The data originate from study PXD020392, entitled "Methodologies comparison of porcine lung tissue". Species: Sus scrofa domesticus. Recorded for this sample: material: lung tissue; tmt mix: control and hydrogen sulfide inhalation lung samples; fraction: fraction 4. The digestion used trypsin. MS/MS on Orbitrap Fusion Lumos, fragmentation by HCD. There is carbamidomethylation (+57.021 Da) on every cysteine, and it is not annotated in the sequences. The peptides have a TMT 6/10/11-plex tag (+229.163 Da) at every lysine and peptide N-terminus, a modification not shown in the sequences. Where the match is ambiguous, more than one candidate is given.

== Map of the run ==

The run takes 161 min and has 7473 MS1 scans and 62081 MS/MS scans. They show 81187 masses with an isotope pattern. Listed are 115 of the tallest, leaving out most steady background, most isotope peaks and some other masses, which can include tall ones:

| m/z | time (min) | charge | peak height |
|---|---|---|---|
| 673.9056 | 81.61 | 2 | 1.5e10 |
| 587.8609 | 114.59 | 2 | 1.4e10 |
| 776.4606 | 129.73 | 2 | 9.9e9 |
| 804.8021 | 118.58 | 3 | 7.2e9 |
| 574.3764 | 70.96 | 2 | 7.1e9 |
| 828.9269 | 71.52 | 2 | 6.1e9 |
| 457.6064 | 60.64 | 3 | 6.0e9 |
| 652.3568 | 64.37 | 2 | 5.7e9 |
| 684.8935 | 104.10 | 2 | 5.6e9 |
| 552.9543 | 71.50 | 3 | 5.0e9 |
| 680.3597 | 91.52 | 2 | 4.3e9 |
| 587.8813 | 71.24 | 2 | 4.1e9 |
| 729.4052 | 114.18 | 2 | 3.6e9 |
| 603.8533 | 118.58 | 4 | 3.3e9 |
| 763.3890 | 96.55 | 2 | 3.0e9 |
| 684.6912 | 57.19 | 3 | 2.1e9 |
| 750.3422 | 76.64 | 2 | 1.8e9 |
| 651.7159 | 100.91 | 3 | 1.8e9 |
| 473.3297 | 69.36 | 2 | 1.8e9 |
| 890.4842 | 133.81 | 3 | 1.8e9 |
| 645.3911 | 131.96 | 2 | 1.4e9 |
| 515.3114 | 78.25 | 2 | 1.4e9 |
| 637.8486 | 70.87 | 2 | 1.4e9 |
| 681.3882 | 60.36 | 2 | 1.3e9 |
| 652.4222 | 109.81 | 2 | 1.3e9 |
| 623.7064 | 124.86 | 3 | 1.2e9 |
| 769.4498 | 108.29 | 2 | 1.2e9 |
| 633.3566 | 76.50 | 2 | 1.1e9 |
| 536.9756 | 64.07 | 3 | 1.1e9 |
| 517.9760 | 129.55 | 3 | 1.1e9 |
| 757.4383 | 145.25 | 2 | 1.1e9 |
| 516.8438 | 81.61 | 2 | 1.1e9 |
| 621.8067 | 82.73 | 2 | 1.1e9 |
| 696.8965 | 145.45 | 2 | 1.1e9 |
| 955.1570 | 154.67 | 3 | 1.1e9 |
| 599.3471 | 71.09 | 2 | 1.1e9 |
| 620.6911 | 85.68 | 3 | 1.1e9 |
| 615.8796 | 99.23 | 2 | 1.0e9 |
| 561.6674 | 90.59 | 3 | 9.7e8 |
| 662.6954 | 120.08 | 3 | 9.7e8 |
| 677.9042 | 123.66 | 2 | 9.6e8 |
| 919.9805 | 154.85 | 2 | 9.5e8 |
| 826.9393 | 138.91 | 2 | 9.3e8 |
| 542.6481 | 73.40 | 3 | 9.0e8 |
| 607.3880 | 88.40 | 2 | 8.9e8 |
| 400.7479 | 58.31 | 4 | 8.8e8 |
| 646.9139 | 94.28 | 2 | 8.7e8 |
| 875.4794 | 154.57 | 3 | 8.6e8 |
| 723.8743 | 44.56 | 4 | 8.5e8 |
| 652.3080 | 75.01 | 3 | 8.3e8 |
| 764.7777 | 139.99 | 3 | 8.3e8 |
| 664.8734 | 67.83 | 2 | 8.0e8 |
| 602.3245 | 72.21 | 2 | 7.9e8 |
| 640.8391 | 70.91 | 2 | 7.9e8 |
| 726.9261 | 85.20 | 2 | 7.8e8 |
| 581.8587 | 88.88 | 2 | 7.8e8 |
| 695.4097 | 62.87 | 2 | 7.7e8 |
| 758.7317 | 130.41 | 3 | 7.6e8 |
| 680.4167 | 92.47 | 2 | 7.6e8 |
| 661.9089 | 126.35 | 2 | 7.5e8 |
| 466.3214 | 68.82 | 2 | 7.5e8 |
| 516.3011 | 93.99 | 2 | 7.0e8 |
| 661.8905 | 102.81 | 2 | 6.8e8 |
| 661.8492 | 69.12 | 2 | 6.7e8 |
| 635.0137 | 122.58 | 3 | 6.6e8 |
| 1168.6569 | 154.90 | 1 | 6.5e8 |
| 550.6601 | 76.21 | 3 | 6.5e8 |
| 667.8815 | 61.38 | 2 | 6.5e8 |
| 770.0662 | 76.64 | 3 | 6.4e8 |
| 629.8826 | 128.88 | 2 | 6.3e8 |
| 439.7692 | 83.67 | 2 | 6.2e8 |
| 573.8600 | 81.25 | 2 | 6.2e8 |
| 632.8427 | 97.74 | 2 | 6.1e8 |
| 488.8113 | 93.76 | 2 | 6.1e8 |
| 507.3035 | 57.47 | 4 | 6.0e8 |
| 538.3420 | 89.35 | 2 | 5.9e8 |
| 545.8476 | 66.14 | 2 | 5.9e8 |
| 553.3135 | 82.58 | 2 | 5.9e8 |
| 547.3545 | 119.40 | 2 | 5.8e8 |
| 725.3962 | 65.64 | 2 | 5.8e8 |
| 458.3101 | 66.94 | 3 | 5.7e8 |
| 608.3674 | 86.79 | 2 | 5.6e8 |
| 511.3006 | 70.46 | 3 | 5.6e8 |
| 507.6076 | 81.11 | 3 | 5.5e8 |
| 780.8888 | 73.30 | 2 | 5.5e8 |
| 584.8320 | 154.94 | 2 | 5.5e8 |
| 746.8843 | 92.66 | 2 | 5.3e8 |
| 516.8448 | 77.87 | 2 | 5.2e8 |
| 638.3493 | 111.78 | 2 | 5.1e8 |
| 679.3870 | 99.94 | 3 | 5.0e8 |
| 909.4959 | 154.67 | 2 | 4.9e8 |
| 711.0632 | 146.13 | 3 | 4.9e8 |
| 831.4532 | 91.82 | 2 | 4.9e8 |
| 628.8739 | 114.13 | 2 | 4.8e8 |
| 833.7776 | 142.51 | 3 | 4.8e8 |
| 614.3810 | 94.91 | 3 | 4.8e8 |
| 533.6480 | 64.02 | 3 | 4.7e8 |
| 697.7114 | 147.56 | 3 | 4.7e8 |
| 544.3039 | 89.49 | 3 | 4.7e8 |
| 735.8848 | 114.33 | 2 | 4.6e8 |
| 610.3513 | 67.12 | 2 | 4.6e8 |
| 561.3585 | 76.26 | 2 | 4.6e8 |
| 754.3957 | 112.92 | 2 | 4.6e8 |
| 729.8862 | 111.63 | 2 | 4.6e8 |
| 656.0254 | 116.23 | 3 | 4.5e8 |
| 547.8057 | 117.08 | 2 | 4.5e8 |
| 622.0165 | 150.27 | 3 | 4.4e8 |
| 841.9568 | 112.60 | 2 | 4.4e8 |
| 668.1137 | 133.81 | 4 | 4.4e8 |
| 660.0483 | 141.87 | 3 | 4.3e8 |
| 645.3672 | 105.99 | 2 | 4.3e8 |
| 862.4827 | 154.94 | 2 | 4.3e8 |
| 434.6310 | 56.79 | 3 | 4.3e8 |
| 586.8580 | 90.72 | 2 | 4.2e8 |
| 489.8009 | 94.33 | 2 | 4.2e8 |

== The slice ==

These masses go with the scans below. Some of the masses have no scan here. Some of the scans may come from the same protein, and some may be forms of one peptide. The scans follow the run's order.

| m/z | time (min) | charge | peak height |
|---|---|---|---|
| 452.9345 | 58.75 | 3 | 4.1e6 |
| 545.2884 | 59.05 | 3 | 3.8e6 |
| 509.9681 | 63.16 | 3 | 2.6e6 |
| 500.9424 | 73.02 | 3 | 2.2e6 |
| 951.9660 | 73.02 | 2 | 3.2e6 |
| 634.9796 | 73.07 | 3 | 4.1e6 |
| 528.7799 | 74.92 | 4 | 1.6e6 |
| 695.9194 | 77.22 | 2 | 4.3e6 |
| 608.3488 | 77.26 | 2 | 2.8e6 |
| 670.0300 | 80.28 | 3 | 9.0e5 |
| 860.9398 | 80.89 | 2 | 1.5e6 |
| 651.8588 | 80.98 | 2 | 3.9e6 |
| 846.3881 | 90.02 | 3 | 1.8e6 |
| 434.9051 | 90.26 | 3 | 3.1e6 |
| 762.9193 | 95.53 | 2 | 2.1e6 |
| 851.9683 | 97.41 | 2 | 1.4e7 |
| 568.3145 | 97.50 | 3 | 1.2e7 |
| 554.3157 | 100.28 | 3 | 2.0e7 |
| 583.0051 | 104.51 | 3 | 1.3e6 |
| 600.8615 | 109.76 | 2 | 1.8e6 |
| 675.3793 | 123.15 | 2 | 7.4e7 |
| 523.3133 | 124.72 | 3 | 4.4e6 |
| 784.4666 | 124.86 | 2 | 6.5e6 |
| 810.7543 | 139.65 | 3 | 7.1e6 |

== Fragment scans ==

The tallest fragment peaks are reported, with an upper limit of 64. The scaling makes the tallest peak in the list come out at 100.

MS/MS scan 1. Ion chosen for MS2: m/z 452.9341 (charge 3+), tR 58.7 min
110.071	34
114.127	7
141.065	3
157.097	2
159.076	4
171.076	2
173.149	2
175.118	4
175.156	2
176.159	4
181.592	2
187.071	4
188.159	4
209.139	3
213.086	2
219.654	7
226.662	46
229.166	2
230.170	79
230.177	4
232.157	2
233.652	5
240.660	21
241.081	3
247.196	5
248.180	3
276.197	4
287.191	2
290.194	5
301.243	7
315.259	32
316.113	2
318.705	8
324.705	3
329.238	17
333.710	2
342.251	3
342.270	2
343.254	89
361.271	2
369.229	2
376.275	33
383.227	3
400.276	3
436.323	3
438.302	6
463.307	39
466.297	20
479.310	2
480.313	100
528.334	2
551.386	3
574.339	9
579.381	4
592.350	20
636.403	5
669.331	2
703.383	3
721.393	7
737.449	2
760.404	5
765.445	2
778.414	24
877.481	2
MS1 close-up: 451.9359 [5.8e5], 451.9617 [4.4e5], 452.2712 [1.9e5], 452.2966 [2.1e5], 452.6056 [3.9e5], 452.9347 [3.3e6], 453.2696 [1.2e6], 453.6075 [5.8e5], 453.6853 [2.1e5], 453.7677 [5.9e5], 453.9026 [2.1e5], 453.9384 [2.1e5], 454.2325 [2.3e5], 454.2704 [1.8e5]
Interpreted peaks: H immonium = 110.071, int VG = 157.097, int GE-CO = 159.076, int GE = 187.071, intact tag = 230.170, y2(2+) = 232.157, b2(2+) = 240.660, b3(2+) = 290.194, a1 = 315.259, int GEE = 316.113, b4(2+) = 318.705, b1 = 343.254, y1 = 376.275, b5(2+) = 383.227, y2 = 463.307, b2 = 480.313, a3 = 551.386, y3-H2O = 574.339, b3 = 579.381, y3 = 592.350, b4 = 636.403, y4-H2O = 703.383, y4 = 721.393, a5 = 737.449, y5-H2O = 760.404, b5 = 765.445, y5 = 778.414, y6 = 877.481
Possible sequences: {"LHVGEESK": "99%"}

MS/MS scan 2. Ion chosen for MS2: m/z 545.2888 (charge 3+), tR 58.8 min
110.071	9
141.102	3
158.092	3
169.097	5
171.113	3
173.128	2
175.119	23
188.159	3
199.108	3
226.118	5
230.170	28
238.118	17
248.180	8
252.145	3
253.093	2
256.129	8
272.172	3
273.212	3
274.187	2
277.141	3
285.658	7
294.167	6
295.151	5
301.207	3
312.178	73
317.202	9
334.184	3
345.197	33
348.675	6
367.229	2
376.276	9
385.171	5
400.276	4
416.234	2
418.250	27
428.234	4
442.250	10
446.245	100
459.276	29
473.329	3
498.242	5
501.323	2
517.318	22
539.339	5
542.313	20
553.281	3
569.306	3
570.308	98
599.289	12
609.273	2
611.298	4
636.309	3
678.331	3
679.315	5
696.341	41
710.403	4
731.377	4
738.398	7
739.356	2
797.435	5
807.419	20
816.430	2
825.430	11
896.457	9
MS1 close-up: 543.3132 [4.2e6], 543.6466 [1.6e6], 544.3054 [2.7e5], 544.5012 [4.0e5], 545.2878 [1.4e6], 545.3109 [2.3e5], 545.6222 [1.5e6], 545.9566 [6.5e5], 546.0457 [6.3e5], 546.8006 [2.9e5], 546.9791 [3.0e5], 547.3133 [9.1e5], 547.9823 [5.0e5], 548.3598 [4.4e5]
Interpreted peaks: H immonium = 110.071, int PA-CO = 141.102, y1-NH3 = 158.092, int PA = 169.097, int PT-CO = 171.113, y1 = 175.119, int PT = 199.108, int PQ = 226.118, intact tag = 230.170, int PAS-H2O = 238.118, int DH = 253.093, int PAS = 256.129, y2-H2O = 294.167, y2-NH3 = 295.151, y2 = 312.178, a1 = 317.202, b1 = 345.197, y6(2+) = 348.675, int PTAD = 385.171, b2 = 442.250, y4 = 498.242, a3 = 542.313, b3-NH3 = 553.281, b3 = 570.308, y5 = 599.289, y6-H2O = 678.331, y6-NH3 = 679.315, y6 = 696.341, a5 = 710.403, b5 = 738.398, a6 = 797.435, b6-H2O = 807.419, b6 = 825.430, y8 = 896.457
Possible sequences: {"DPQPASLPTADHR": "99%"}

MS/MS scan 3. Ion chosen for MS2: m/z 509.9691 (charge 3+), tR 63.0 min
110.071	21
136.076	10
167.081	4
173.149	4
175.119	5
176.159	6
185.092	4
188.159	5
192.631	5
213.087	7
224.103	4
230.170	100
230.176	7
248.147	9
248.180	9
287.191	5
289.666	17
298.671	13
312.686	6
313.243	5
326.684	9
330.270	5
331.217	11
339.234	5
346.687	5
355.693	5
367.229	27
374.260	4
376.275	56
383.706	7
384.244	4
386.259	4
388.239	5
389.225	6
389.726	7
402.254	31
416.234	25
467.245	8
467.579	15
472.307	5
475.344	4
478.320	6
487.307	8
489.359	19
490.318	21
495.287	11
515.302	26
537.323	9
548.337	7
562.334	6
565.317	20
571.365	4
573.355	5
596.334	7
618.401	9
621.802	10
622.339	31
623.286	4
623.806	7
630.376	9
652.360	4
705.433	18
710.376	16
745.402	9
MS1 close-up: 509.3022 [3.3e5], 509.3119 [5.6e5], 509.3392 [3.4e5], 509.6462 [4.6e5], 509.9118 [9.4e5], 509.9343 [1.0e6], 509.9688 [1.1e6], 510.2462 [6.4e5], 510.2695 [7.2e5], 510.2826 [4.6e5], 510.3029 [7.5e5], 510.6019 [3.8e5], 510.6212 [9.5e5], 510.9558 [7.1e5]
Interpreted peaks: H immonium = 110.071, intact tag = 230.170, b2(2+) = 248.147, b3-H2O(2+) = 289.666, b3(2+) = 298.671, a1 = 339.234, b4-H2O(2+) = 346.687, b4(2+) = 355.693, b1 = 367.229, y1 = 376.275, y2 = 489.359, b2 = 495.287, b3 = 596.334, y3 = 618.401, y4 = 705.433, b4 = 710.376
Possible sequences: {"HQTNISELK": "99%"}

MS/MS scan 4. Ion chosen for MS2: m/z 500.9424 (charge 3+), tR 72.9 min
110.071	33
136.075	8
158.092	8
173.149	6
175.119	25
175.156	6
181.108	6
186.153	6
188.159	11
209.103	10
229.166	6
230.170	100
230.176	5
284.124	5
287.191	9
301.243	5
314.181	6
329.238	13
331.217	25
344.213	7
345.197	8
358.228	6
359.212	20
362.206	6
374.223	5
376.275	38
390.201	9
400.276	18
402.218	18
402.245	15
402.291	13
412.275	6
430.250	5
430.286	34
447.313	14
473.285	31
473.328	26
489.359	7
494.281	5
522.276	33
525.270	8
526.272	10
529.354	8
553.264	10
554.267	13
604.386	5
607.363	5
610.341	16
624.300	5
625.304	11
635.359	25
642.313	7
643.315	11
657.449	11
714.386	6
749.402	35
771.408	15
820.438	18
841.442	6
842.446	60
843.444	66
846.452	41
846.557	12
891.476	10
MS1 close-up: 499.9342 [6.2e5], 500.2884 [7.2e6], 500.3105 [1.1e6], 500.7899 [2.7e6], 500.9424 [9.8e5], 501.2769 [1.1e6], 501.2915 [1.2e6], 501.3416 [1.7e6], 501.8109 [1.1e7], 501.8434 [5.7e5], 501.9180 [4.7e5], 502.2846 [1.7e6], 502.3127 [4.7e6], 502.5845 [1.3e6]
Interpreted peaks: H immonium = 110.071, Y immonium = 136.075, y1-NH3 = 158.092, y1 = 175.119, intact tag = 230.170, y3-NH3 = 314.181, a1 = 331.217, b1 = 359.212, y4 = 402.245, y5 = 473.285, a2 = 494.281, b2 = 522.276, a3 = 607.363, y6 = 610.341, b3 = 635.359, b4 = 749.402, b5 = 820.438, b6 = 891.476
Possible sequences: {"EYLNAAHAAGVR": "99%"}

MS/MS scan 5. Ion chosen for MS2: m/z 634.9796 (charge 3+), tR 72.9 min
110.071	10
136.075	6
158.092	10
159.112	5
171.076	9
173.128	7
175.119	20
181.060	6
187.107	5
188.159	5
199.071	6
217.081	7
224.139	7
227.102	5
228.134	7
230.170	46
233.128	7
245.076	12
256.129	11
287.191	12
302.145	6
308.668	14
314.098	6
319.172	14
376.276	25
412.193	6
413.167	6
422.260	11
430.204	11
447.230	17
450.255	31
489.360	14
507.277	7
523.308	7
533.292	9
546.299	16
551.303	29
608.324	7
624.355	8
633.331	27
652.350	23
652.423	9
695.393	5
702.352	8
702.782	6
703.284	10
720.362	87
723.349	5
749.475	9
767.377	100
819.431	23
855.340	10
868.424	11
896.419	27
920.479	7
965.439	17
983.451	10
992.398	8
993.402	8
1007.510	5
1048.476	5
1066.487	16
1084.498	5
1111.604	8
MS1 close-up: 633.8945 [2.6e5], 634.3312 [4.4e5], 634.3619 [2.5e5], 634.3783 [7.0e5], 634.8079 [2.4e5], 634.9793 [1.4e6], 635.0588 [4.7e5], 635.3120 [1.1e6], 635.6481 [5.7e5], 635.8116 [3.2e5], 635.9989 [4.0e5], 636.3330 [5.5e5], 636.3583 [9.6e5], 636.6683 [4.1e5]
Interpreted peaks: Y immonium = 136.075, y1-NH3 = 158.092, int VS-CO = 159.112, y1 = 175.119, int VS = 187.107, int TD-H2O = 199.071, int TD = 217.081, int VQ = 228.134, intact tag = 230.170, int DE = 245.076, b1 = 287.191, y3-NH3 = 302.145, y3 = 319.172, a2 = 422.260, y4-NH3 = 430.204, y4 = 447.230, b2 = 450.255, a3 = 523.308, b3-H2O = 533.292, y5 = 546.299, b3 = 551.303, a4 = 624.355, y6 = 633.331, b4 = 652.350, y7-H2O = 702.352, y7 = 720.362, b5 = 767.377, y8 = 819.431, a6 = 868.424, b6 = 896.419, y9 = 920.479, b7-H2O = 965.439, b7 = 983.451, y10 = 1007.510, b8-H2O = 1066.487, b8 = 1084.498
Possible sequences: {"GYTTDESTVSSVQGSR": "99%"}

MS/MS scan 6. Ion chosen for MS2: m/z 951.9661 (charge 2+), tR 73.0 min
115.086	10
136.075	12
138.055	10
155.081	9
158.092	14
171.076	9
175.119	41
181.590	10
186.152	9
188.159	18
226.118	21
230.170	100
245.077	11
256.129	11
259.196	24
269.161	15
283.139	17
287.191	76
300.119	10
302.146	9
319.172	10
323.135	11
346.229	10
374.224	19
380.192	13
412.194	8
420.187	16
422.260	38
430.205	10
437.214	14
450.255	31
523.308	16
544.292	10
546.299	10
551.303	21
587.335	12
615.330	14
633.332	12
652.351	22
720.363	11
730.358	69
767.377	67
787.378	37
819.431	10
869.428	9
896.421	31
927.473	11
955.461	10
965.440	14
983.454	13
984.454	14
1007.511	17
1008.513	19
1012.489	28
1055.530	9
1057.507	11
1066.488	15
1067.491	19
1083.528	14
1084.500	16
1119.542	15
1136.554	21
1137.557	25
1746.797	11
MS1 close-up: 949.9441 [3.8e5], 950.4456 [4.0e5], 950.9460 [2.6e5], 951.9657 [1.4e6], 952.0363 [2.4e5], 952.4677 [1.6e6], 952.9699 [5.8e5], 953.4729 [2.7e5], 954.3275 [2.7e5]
The same neutral mass as scan 5, in a different charge state and at about the same time. Recurring here: scan 5's b8, y1, y3, y5, y6, y7, y8 and y10.
Interpreted peaks: Y immonium = 136.075, y1-NH3 = 158.092, y1 = 175.119, intact tag = 230.170, int DE = 245.077, a1 = 259.196, b1 = 287.191, y3-NH3 = 302.146, y3 = 319.172, a2 = 422.260, y4-NH3 = 430.205, b2 = 450.255, a3 = 523.308, y5 = 546.299, b3 = 551.303, y6 = 633.332, b4 = 652.351, y7 = 720.363, b5 = 767.377, y8 = 819.431, b6 = 896.421, a7 = 955.461, b7-H2O = 965.440, b7 = 983.454, b7 isotope = 984.454, y10 = 1007.511, y10 isotope = 1008.513, b8-H2O = 1066.488, b8-H2O isotope = 1067.491, b8 = 1084.500, y11 = 1136.554, y11 isotope = 1137.557
Possible sequences: {"GYTTDESTVSSVQGSR": "99%"}

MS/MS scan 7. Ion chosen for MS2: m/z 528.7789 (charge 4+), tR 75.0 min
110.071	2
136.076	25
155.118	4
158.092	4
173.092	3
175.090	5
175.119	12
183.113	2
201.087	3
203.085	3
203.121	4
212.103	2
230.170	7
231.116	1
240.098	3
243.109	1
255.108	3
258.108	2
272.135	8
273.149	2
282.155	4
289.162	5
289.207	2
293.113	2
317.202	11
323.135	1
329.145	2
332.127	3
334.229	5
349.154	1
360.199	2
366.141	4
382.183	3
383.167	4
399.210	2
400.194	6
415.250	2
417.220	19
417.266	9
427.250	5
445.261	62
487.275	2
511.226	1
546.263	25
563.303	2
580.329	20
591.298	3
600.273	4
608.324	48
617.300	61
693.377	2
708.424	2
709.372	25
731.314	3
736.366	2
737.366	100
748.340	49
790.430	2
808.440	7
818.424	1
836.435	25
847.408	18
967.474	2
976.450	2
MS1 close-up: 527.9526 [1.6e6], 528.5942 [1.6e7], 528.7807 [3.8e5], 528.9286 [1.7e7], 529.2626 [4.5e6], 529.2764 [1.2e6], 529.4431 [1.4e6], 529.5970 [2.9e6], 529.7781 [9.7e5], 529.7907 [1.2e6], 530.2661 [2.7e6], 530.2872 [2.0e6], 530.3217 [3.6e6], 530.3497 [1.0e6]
Interpreted peaks: H immonium = 110.071, Y immonium = 136.076, y1-NH3 = 158.092, y1 = 175.119, intact tag = 230.170, y3 = 360.199, b6(2+) = 487.275, b4 = 708.424
Possible sequences: {"HVIEHQYQFNNLGQR": "90%"}
Another precursor seems to contribute: SQYEVMAEQNR (3+), giving y2 = 289.162, y3 = 417.220, b2 = 445.261, y4 = 546.263, b3 = 608.324, y5 = 617.300, b4 = 737.366, y6 = 748.340, b5 = 836.435, y7 = 847.408, b6 = 967.474, y8 = 976.450

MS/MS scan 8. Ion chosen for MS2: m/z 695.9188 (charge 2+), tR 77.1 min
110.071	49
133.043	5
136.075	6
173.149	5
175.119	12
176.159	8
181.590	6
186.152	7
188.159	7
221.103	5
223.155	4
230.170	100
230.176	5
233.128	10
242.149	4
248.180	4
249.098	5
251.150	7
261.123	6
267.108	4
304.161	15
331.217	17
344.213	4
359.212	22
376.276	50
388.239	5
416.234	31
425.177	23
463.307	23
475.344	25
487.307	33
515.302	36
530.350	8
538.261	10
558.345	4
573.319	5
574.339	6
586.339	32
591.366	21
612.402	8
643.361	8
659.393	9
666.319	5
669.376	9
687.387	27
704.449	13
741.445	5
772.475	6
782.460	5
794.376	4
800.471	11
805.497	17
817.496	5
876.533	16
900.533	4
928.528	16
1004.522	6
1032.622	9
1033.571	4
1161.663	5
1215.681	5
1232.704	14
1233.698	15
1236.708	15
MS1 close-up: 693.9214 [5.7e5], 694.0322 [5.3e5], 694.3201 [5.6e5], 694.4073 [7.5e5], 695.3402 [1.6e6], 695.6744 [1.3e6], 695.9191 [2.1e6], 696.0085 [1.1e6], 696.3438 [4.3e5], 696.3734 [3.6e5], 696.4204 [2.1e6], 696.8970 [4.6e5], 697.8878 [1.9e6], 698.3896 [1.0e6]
Interpreted peaks: intact tag = 230.170, int LQ = 242.149, a1 = 331.217, y4-NH3(2+) = 344.213, b1 = 359.212, y1 = 376.276, a2 = 388.239, b2 = 416.234, y2 = 463.307, a3 = 487.307, b3 = 515.302, a4 = 558.345, y3-NH3 = 574.339, b4 = 586.339, y3 = 591.366, a5 = 659.393, b5-H2O = 669.376, b5 = 687.387, y4 = 704.449, a6 = 772.475, b6-H2O = 782.460, b6 = 800.471, y5 = 805.497, y6 = 876.533, a7 = 900.533, b7 = 928.528, y8 = 1032.622
Possible sequences: {"EGVATLQSK": "99%"}

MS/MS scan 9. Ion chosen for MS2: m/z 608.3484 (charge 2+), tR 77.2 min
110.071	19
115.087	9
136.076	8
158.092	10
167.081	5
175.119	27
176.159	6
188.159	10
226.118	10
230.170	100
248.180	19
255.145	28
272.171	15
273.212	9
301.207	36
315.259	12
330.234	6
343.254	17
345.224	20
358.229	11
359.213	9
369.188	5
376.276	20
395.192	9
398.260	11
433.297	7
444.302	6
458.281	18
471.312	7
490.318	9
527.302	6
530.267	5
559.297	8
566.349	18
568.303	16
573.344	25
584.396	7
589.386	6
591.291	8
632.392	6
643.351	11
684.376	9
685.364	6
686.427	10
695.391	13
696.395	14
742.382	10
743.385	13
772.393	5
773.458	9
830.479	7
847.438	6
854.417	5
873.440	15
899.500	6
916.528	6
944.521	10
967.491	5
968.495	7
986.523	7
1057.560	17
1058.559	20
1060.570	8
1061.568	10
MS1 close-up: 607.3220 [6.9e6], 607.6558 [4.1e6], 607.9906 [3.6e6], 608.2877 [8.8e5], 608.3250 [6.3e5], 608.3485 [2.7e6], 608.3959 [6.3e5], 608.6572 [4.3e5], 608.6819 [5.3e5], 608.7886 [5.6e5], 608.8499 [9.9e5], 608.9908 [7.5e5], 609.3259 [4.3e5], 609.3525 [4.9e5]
Interpreted peaks: y1-NH3 = 158.092, y1 = 175.119, intact tag = 230.170, y2-NH3 = 255.145, y2 = 272.171, a1 = 315.259, b1 = 343.254, y3-NH3 = 369.188, b2 = 444.302, y5 = 530.267, b3 = 573.344, y6 = 643.351, b4 = 686.427, y7 = 772.393, b5 = 773.458, b6 = 830.479, y8 = 873.440, a7 = 916.528, b7 = 944.521
Possible sequences: {"LTELSGNPR": "99%"}
Another precursor seems to contribute: APPAEASPQGPQDLGR (3+), giving y3 = 345.224, b2 = 398.260, b4 = 566.349, y6 = 685.364, b5 = 695.391, y7 = 742.382, y9 = 967.491

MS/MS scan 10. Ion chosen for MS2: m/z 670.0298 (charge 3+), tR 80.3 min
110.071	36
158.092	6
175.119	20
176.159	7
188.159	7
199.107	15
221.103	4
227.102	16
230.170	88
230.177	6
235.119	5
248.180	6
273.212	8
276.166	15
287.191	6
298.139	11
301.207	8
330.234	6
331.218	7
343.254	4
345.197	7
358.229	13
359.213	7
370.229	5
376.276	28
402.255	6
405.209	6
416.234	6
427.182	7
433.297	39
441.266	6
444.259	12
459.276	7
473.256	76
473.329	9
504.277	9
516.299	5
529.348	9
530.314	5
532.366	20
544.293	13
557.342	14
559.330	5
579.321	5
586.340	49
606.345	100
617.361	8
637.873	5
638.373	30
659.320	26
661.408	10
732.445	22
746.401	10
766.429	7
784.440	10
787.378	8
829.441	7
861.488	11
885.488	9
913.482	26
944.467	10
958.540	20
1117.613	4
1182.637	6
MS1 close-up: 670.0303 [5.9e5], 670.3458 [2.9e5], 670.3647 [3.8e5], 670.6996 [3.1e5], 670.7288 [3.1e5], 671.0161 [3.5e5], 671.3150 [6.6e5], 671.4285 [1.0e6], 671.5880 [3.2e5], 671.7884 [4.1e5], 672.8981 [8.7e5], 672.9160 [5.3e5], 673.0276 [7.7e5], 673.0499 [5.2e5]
Interpreted peaks: H immonium = 110.071, intact tag = 230.170, int PEA = 298.139, a1 = 330.234, b1 = 358.229, y1 = 376.276, int PEAE = 427.182, y2 = 433.297, b2 = 473.256, y3 = 532.366, b3 = 586.340, y4 = 661.408, y5 = 732.445, b5-H2O = 766.429, b5 = 784.440, y6 = 861.488, a6 = 885.488, b6 = 913.482, y7 = 958.540
Possible sequences: {"QDIPTEHPEAEVGK": "99%"}

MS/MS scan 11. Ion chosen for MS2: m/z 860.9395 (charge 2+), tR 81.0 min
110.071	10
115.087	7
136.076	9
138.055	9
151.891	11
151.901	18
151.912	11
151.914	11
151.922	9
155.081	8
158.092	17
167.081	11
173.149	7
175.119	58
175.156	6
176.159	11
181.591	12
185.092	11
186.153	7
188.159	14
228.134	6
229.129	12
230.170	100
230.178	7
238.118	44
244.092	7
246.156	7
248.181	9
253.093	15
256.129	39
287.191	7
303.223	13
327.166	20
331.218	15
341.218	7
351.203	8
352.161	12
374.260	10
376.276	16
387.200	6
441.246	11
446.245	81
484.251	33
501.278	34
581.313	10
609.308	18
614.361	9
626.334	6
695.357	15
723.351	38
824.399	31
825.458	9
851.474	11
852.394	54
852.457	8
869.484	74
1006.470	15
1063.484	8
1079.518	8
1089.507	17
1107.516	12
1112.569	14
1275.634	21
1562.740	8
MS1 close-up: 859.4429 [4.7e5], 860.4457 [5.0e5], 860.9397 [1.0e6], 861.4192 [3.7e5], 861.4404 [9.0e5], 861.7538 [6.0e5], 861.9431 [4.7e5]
Interpreted peaks: Y immonium = 136.076, int PG = 155.081, y1-NH3 = 158.092, int PS-H2O = 167.081, y1 = 175.119, int PS = 185.092, y2-NH3 = 229.129, intact tag = 230.170, int PGT-H2O = 238.118, int NE = 244.092, y2 = 246.156, int PGT = 256.129, a1 = 303.223, int PSAA = 327.166, b1 = 331.218, y4-NH3 = 387.200, b2 = 446.245, y5-NH3 = 484.251, y5 = 501.278, a3 = 581.313, b3 = 609.308, y6 = 614.361, a4 = 695.357, b4 = 723.351, a5 = 824.399, y9-H2O = 851.474, b5 = 852.394, y9-NH3 = 852.457, y9 = 869.484, b7 = 1006.470, a8 = 1079.518, b8-H2O = 1089.507, b8 = 1107.516, y11 = 1112.569, y12 = 1275.634
Possible sequences: {"TDYNEPGTIPSAAR": "99%"}

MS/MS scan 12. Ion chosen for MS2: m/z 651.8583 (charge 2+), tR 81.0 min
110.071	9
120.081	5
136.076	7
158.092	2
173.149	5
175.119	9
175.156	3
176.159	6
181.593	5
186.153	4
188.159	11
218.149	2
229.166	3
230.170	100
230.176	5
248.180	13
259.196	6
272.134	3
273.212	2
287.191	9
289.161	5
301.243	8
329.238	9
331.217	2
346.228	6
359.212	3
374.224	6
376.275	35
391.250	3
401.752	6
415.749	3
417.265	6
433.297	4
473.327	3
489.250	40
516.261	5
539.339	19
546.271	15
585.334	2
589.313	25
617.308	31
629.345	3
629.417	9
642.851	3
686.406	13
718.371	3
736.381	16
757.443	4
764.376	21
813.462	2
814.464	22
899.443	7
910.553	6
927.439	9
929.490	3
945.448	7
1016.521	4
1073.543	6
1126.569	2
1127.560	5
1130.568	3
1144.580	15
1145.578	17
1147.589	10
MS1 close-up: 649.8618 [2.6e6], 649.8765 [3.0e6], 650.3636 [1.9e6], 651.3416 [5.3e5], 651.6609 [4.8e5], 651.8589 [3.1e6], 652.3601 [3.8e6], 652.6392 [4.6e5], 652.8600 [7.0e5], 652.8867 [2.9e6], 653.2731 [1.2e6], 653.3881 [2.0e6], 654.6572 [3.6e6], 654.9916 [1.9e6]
Interpreted peaks: F immonium = 120.081, Y immonium = 136.076, intact tag = 230.170, a1 = 259.196, b1 = 287.191, a2 = 346.228, b2 = 374.224, y1 = 376.275, b3 = 489.250, y2 = 539.339, b4 = 546.271, a5 = 589.313, b5 = 617.308, p-H2O(2+) = 642.851, y3 = 686.406, a6 = 736.381, y4 = 757.443, b6 = 764.376, y5 = 814.464, a7 = 899.443, b7 = 927.439, y6 = 929.490, y7 = 1016.521
Possible sequences: {"GSN(+0.98)GAFYK": "99%"}

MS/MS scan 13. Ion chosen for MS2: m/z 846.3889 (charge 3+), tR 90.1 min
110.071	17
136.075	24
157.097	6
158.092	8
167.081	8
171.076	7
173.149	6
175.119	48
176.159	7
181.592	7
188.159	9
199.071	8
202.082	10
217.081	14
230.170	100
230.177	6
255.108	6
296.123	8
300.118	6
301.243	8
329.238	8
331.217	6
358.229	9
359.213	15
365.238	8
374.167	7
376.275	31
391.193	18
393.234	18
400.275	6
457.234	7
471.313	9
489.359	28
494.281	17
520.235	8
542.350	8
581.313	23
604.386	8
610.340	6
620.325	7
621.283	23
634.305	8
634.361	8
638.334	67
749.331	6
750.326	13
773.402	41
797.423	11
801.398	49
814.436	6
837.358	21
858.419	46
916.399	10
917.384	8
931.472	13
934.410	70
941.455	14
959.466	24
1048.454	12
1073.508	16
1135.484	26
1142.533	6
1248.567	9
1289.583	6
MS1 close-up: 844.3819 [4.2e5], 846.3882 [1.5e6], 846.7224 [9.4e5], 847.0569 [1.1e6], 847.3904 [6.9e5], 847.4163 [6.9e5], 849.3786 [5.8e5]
Interpreted peaks: Y immonium = 136.075, y1-NH3 = 158.092, y1 = 175.119, int SE-H2O = 199.071, int NS = 202.082, int SE = 217.081, intact tag = 230.170, a1 = 365.238, y3-NH3 = 374.167, y3 = 391.193, b1 = 393.234, b2 = 494.281, y4 = 520.235, b3 = 581.313, a4 = 610.340, b4-H2O = 620.325, y5 = 621.283, b4 = 638.334, y6 = 750.326, a5 = 773.402, b5 = 801.398, y7 = 837.358, b6 = 858.419, y8-H2O = 916.399, y8-NH3 = 917.384, a7 = 931.472, y8 = 934.410, b7-H2O = 941.455, b7 = 959.466, y9 = 1048.454, b8 = 1073.508, y10 = 1135.484, b9-H2O = 1142.533, y11 = 1248.567, b10 = 1289.583
Possible sequences: {"YTSGYGTNSELSNPSETESER": "99%"}

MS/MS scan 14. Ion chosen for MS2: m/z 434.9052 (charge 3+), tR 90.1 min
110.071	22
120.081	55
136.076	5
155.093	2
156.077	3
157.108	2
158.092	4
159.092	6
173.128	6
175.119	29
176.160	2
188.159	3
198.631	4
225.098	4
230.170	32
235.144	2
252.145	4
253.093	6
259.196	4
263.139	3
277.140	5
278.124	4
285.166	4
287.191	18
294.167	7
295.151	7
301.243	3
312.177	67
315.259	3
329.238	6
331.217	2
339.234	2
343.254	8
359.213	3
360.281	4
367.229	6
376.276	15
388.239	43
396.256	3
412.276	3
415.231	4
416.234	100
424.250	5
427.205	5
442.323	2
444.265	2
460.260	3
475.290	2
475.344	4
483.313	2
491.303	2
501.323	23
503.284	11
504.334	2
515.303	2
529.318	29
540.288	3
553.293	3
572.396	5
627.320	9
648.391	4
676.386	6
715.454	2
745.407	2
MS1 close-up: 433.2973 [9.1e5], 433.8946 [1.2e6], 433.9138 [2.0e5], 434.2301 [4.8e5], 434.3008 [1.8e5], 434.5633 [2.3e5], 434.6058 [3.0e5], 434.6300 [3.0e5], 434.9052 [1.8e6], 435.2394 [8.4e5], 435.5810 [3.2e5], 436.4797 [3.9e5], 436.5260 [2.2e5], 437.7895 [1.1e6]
Interpreted peaks: H immonium = 110.071, F immonium = 120.081, y1-H2O = 157.108, y1-NH3 = 158.092, y1 = 175.119, int DH-CO = 225.098, intact tag = 230.170, int DH = 253.093, a1 = 259.196, b1 = 287.191, y2-H2O = 294.167, y2-NH3 = 295.151, y2 = 312.177, a2 = 388.239, b2 = 416.234, y3 = 427.205, a3 = 501.323, b3 = 529.318, y4 = 540.288, y5 = 627.320, a4 = 648.391, b4 = 676.386, b5-H2O = 745.407
Possible sequences: {"GEIFSLDHR": "99%"}

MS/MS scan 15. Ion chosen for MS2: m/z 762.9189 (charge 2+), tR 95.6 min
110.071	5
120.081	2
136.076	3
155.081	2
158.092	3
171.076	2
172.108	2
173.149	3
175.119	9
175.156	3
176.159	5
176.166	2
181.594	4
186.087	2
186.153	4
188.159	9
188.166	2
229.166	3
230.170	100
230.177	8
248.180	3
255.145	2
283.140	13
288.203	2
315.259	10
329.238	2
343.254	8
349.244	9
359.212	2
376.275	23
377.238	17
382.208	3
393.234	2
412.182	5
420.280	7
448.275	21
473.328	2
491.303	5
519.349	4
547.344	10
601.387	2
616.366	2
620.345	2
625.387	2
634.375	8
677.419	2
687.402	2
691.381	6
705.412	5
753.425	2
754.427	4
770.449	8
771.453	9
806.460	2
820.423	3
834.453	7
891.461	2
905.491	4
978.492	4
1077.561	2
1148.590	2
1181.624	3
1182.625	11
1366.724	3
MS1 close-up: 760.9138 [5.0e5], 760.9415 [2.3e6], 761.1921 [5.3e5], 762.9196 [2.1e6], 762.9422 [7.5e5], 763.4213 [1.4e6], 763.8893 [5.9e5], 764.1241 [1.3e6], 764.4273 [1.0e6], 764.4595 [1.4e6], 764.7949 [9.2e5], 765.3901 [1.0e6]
Interpreted peaks: F immonium = 120.081, intact tag = 230.170, a1 = 349.244, y1 = 376.275, b1 = 377.238, a2 = 420.280, b2 = 448.275, y2 = 491.303, a3 = 519.349, b3 = 547.344, b4-H2O = 616.366, y3 = 620.345, b4 = 634.375, a5 = 677.419, b5-H2O = 687.402, y4 = 691.381, b5 = 705.412, a6 = 806.460, y5 = 820.423, b6 = 834.453, y6 = 891.461, b7 = 905.491, y7 = 978.492, y8 = 1077.561, y9 = 1148.590
Possible sequences: {"FAVSAEAEDK": "99%"}

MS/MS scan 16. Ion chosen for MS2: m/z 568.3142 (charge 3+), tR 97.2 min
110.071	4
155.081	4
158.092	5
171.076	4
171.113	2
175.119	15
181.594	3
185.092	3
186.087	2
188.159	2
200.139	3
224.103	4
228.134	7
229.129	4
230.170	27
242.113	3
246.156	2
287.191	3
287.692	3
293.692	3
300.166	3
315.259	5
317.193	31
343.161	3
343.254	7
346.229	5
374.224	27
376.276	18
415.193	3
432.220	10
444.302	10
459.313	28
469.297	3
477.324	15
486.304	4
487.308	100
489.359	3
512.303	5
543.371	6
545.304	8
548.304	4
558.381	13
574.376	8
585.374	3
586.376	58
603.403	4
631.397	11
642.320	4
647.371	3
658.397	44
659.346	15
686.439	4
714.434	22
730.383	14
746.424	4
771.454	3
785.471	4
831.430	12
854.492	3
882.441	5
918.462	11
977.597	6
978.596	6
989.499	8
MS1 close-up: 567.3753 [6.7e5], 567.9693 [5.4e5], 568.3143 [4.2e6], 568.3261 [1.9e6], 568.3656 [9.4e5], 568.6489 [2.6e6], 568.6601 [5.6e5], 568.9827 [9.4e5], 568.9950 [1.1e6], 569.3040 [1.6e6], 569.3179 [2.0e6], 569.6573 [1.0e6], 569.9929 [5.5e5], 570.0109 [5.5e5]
Interpreted peaks: y1-NH3 = 158.092, y1 = 175.119, int AN = 186.087, int VQ-CO = 200.139, int VQ = 228.134, y2-NH3 = 229.129, intact tag = 230.170, y2 = 246.156, b1 = 287.191, y3-NH3 = 300.166, y3 = 317.193, int NLD = 343.161, a2 = 346.229, b2 = 374.224, y4-NH3 = 415.193, y4 = 432.220, a3 = 459.313, b3-H2O = 469.297, b3 = 487.308, y5 = 545.304, a4 = 558.381, b4 = 586.376, y6-NH3 = 642.320, y6 = 659.346, a5 = 686.439, b5 = 714.434, y7 = 730.383, b6 = 785.471, y8 = 831.430, b7-H2O = 854.492, y9 = 918.462, y10 = 989.499
Possible sequences: {"GSLVQASTANLDAAR": "99%"}
Another precursor seems to contribute: ITVDPTTDGPTK (3+), giving y1 = 376.276, b2 = 444.302, y2 = 477.324, b3 = 543.371, y3 = 574.376, y4 = 631.397, b4 = 658.397, y5 = 746.424

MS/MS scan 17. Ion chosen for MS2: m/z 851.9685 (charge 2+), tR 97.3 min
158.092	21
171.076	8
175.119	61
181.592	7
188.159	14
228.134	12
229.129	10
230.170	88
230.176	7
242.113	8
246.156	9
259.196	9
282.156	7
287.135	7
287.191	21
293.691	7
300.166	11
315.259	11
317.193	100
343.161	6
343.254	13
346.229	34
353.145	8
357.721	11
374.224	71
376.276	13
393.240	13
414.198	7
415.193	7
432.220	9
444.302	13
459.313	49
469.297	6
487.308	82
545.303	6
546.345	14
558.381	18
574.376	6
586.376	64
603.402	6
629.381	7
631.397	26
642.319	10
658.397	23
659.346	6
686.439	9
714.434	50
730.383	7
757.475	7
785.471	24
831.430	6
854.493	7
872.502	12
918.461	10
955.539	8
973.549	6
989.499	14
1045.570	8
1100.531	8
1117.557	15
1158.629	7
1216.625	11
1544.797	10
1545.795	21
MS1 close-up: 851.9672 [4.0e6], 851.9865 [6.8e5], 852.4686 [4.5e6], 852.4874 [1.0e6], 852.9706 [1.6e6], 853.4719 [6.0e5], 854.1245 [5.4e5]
Same neutral mass as scan 16, in a different charge state and at about the same time. Recurring here: scan 16's y3, y4, y5, y6, y7, y8, y9 and y10.
Interpreted peaks: y1-NH3 = 158.092, y1 = 175.119, int VQ = 228.134, y2-NH3 = 229.129, intact tag = 230.170, y2 = 246.156, a1 = 259.196, int QAS = 287.135, b1 = 287.191, y3-NH3 = 300.166, y3 = 317.193, int NLD = 343.161, a2 = 346.229, b2 = 374.224, int ANLD = 414.198, y4-NH3 = 415.193, y4 = 432.220, a3 = 459.313, b3-H2O = 469.297, b3 = 487.308, y5 = 545.303, a4 = 558.381, b4 = 586.376, y6-NH3 = 642.319, y6 = 659.346, a5 = 686.439, b5 = 714.434, y7 = 730.383, a6 = 757.475, b6 = 785.471, y8 = 831.430, b7-H2O = 854.493, b7 = 872.502, y9 = 918.461, b8-H2O = 955.539, b8 = 973.549, y10 = 989.499, y11-NH3 = 1100.531, y11 = 1117.557, b10 = 1158.629, y12 = 1216.625
Possible sequences: {"GSLVQASTANLDAAR": "99%"}
Another precursor seems to contribute: ITVDPTTDGPTK (2+), giving y1 = 376.276, b2 = 444.302, y3 = 574.376, y4 = 631.397, b4 = 658.397, y8 = 1045.570

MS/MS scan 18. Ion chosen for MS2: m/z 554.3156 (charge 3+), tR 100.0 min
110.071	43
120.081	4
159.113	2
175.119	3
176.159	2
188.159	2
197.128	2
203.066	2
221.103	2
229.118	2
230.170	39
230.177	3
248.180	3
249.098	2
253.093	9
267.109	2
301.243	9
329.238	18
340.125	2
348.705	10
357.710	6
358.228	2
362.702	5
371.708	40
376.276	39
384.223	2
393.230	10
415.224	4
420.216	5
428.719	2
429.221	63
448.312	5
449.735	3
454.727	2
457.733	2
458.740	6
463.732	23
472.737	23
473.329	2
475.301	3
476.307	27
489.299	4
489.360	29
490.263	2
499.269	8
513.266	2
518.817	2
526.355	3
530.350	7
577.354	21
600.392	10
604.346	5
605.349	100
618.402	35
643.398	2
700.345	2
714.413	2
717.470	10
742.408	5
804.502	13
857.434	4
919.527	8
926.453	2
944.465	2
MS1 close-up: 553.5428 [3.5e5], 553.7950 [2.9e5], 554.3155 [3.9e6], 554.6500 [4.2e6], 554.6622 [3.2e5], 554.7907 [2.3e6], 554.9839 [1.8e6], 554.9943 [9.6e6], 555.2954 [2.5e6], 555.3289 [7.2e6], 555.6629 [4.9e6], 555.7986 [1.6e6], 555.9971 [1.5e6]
Interpreted peaks: H immonium = 110.071, F immonium = 120.081, int DS = 203.066, int VE = 229.118, intact tag = 230.170, int EH-H2O = 249.098, int HD = 253.093, int EH = 267.109, a1 = 301.243, b1 = 329.238, int HDS = 340.125, b4-H2O(2+) = 362.702, b4(2+) = 371.708, y1 = 376.276, b5-H2O(2+) = 420.216, b5(2+) = 429.221, a2 = 448.312, b6-H2O(2+) = 463.732, b6(2+) = 472.737, b2 = 476.307, y2 = 489.360, b7-H2O(2+) = 513.266, a3 = 577.354, y3-H2O = 600.392, b3 = 605.349, y3 = 618.402, a4 = 714.413, y4 = 717.470, b4 = 742.408, y5 = 804.502, b5 = 857.434, y6 = 919.527, b6-H2O = 926.453, b6 = 944.465
Possible sequences: {"VFEHDSVELK": "99%"}

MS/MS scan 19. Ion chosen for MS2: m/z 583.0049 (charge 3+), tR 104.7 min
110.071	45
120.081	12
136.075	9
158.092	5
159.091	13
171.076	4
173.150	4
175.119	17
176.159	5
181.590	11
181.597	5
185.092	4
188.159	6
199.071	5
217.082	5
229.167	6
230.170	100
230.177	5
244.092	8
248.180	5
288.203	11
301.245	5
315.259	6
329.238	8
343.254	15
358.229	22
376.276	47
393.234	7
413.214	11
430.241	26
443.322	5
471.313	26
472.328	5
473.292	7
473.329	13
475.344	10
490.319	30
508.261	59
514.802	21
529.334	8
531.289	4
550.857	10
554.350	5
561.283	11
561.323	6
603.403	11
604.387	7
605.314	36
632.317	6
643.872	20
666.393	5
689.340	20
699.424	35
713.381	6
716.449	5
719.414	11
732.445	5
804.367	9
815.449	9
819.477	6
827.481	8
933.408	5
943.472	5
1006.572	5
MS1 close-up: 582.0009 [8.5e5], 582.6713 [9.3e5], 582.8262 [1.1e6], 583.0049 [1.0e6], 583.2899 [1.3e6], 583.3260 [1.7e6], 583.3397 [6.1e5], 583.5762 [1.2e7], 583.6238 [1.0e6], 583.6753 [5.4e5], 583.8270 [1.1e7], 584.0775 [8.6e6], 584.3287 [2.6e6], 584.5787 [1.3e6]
Interpreted peaks: intact tag = 230.170, b1 = 358.229, y1 = 376.276, a2 = 443.322, b2 = 471.313, y2-NH3 = 473.292, y2 = 490.319, y3 = 603.403, b4 = 699.424, y4 = 732.445, y5 = 819.477, b5 = 827.481
Possible sequences: {"QILDQTSEINK": "99%"}
Another precursor seems to contribute: YDPPLEDGAMPSAR (3+), giving y1 = 175.119, y4 = 430.241, b2 = 508.261, y5 = 561.283, b3 = 605.314, y6 = 632.317, y7 = 689.340, y8 = 804.367, b5 = 815.449, y9 = 933.408

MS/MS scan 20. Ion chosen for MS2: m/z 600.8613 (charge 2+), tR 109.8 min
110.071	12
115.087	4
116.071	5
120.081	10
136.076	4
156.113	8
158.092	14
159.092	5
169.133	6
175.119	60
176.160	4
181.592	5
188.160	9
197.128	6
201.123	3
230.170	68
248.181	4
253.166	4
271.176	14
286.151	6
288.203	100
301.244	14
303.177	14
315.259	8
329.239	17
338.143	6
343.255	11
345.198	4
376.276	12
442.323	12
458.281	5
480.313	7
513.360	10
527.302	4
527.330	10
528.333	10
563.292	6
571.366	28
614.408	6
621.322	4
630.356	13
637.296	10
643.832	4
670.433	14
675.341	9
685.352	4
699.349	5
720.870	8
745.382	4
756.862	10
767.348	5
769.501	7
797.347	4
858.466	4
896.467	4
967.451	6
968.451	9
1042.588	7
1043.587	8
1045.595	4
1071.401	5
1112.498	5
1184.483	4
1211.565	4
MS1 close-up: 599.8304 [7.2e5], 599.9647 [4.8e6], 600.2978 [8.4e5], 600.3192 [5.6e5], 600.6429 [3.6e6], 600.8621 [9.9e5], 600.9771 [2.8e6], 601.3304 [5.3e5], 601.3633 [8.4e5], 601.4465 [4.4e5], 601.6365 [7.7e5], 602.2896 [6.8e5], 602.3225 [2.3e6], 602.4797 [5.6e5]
Interpreted peaks: y1-NH3 = 158.092, y1 = 175.119, intact tag = 230.170, y2-NH3 = 286.151, y2 = 303.177, a1 = 315.259, b1 = 343.255, b3 = 571.366, y5 = 630.356, b4 = 670.433, y6 = 745.382, b5 = 769.501, y7 = 858.466
Possible sequences: {"LIDVVEQR": "99%"}

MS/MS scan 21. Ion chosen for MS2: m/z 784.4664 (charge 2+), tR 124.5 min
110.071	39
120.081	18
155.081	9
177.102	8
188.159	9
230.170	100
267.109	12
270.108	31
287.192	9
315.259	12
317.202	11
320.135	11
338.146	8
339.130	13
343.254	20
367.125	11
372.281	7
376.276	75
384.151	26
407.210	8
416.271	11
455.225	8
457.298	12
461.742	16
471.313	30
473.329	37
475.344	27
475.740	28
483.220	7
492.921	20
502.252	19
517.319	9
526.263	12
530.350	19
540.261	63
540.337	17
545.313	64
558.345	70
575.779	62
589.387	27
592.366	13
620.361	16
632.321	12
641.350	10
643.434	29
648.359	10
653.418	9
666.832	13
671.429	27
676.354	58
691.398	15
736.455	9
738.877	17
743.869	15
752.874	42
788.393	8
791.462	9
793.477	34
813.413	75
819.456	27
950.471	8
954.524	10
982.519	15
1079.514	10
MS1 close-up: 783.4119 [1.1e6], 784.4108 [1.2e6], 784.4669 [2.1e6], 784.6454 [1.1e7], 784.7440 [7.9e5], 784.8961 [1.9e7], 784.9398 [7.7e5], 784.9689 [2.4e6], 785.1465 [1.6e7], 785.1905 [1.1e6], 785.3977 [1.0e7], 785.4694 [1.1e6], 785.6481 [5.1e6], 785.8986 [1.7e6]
Interpreted peaks: intact tag = 230.170, b1 = 287.192, a2 = 372.281, y1 = 376.276, b3 = 457.298, y2 = 473.329, a4 = 592.366, b4 = 620.361, b5 = 691.398, a6 = 791.462, b6 = 819.456, a7 = 954.524, b7 = 982.519
Possible sequences: {"GLGYAQYLPK": "90%"}

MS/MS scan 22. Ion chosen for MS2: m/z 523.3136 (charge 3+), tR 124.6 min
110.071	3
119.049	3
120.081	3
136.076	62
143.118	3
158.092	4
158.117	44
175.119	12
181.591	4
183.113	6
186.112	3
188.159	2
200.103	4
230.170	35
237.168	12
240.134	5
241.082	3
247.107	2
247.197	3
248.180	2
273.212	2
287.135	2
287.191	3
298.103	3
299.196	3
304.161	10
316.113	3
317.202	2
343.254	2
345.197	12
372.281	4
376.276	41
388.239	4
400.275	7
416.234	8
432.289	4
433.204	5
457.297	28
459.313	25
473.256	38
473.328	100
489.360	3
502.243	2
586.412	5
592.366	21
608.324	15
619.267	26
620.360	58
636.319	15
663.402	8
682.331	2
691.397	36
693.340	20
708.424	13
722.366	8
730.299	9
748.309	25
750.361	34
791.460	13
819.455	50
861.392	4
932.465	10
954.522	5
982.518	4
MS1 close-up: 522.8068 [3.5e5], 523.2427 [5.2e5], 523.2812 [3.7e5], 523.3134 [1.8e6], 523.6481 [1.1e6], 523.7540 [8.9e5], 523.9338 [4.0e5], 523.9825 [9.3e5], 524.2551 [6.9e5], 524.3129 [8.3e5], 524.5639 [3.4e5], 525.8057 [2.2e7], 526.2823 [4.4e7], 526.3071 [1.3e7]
Same neutral mass as scan 21, in a different charge state and at about the same time. Shared peaks include that scan's b1, b3, b4, b5, b6, b7, y1 and y2.
Interpreted peaks: Y immonium = 136.076, int AQ = 200.103, intact tag = 230.170, y2(2+) = 237.168, b1 = 287.191, a2 = 372.281, y1 = 376.276, b2 = 400.275, b3 = 457.297, y2 = 473.328, y3 = 586.412, a4 = 592.366, b4 = 620.360, a5 = 663.402, b5 = 691.397, a6 = 791.460, b6 = 819.455, a7 = 954.522, b7 = 982.518
Possible sequences: {"GLGYAQYLPK": "99%"}

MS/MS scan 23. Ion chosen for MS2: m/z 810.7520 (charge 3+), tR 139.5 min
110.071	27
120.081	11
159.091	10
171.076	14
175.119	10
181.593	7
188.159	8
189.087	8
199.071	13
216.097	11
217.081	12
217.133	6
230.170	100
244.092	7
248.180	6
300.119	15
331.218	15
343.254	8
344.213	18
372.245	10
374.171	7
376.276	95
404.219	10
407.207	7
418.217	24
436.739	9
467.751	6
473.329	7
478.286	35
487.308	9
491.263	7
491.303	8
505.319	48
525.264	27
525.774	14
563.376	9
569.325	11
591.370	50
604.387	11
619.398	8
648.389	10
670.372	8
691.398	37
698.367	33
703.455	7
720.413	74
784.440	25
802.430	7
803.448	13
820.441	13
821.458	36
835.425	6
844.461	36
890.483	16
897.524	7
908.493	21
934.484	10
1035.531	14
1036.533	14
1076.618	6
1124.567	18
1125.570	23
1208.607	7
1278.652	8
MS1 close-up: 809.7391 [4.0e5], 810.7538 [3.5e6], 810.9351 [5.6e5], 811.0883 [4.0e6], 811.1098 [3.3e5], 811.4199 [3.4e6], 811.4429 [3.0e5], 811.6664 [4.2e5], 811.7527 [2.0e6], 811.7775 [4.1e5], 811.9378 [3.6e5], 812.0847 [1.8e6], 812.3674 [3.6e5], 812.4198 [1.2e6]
Interpreted peaks: F immonium = 120.081, W immonium = 159.091, int TS-H2O = 171.076, int TS = 189.087, int TD-H2O = 199.071, int TN = 216.097, int TD = 217.081, intact tag = 230.170, int NE = 244.092, b1 = 331.218, y1 = 376.276, b2 = 478.286, y2-H2O = 487.308, y2 = 505.319, a3 = 563.376, b3 = 591.370, y3 = 691.398, b4 = 720.413, y4-H2O = 802.430, b5-H2O = 803.448, y4 = 820.441, b5 = 821.458, b6-H2O = 890.483, b6 = 908.493, y5 = 934.484, y6 = 1035.531, y6 isotope = 1036.533, b8 = 1124.567, b8 isotope = 1125.570, b10-H2O = 1278.652
Possible sequences: {"TFLETSTDTAVTNEWEK": "99%"}

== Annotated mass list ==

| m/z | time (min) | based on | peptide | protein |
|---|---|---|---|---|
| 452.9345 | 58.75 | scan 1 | LHVGEESK | PIP4K2B |
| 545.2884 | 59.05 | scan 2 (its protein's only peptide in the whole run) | DPQPASLPTADHR | FAM234A/B beta-propeller domain-containing protein (A0A8D2BQY8) (rests on one peptide) |
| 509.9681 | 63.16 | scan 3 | HQTNISELK | EPB41L3 |
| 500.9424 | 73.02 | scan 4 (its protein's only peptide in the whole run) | EYLNAAHAAGVR | UPP1 (rests on one peptide) |
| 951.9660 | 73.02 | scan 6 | GYTTDESTVSSVQGSR | FXR1 |
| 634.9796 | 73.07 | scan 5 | GYTTDESTVSSVQGSR | FXR1 |
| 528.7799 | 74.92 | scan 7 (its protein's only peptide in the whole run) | HVIEHQYQFNNLGQR | VWFA domain-containing protein (A0A8D1UV03) (rests on one peptide) |
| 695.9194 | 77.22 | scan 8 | EGVATLQSK | Lipopolysaccharide-binding protein (A0A8D1EN89) |
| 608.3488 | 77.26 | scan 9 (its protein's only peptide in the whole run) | LTELSGNPR | Ral transcription factor IIH subunit 2 (A0A8D0NWN6) (rests on one peptide) |
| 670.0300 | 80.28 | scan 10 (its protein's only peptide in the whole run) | QDIPTEHPEAEVGK | peptidylprolyl isomerase (A0A8D1CUF9) (rests on one peptide) |
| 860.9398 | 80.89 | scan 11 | TDYNEPGTIPSAAR | SPEN |
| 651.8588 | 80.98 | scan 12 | GSN(+0.98)GAFYK | FXR1 |
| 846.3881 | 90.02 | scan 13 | YTSGYGTNSELSNPSETESER | FXR1 |
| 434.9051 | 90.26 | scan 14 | GEIFSLDHR | Lipopolysaccharide-binding protein (A0A8D1EN89) |
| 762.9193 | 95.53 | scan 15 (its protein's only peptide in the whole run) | FAVSAEAEDK | KHNYN (rests on one peptide) |
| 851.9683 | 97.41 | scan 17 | GSLVQASTANLDAAR | ITIH1 |
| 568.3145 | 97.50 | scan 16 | GSLVQASTANLDAAR | ITIH1 |
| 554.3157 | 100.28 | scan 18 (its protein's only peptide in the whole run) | VFEHDSVELK | ESD (rests on one peptide) |
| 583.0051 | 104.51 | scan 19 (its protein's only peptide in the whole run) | QILDQTSEINK | ANGPT2 (rests on one peptide) |
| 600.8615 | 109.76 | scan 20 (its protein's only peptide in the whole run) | LIDVVEQR | GASK1B (rests on one peptide) |
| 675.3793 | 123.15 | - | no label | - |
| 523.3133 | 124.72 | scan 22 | GLGYAQYLPK | AAA+ ATPase domain-containing protein (A0A8D1IIK5) |
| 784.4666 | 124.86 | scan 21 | GLGYAQYLPK | AAA+ ATPase domain-containing protein (A0A8D1IIK5) |
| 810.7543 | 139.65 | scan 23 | TFLETSTDTAVTNEWEK | EPB41L3 |

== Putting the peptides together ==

- Scans 3 and 23: 2 peptides of Protein 4.1 (EPB41L3, A0A8D0YFL2). These scans cover residues 795-803 and 805-821 of its 1441 residues.
- Scans 5, 6, 12 and 13: 3 peptides of RNA-binding protein FXR1 (FXR1, A0A8D1A521). These scans cover residues 10-17, 395-410 and 424-444 of its 677 residues.
- Scans 8 and 14: 2 peptides of Lipopolysaccharide-binding protein (A0A8D1EN89). These scans cover residues 151-159 and 355-363 of its 587 residues.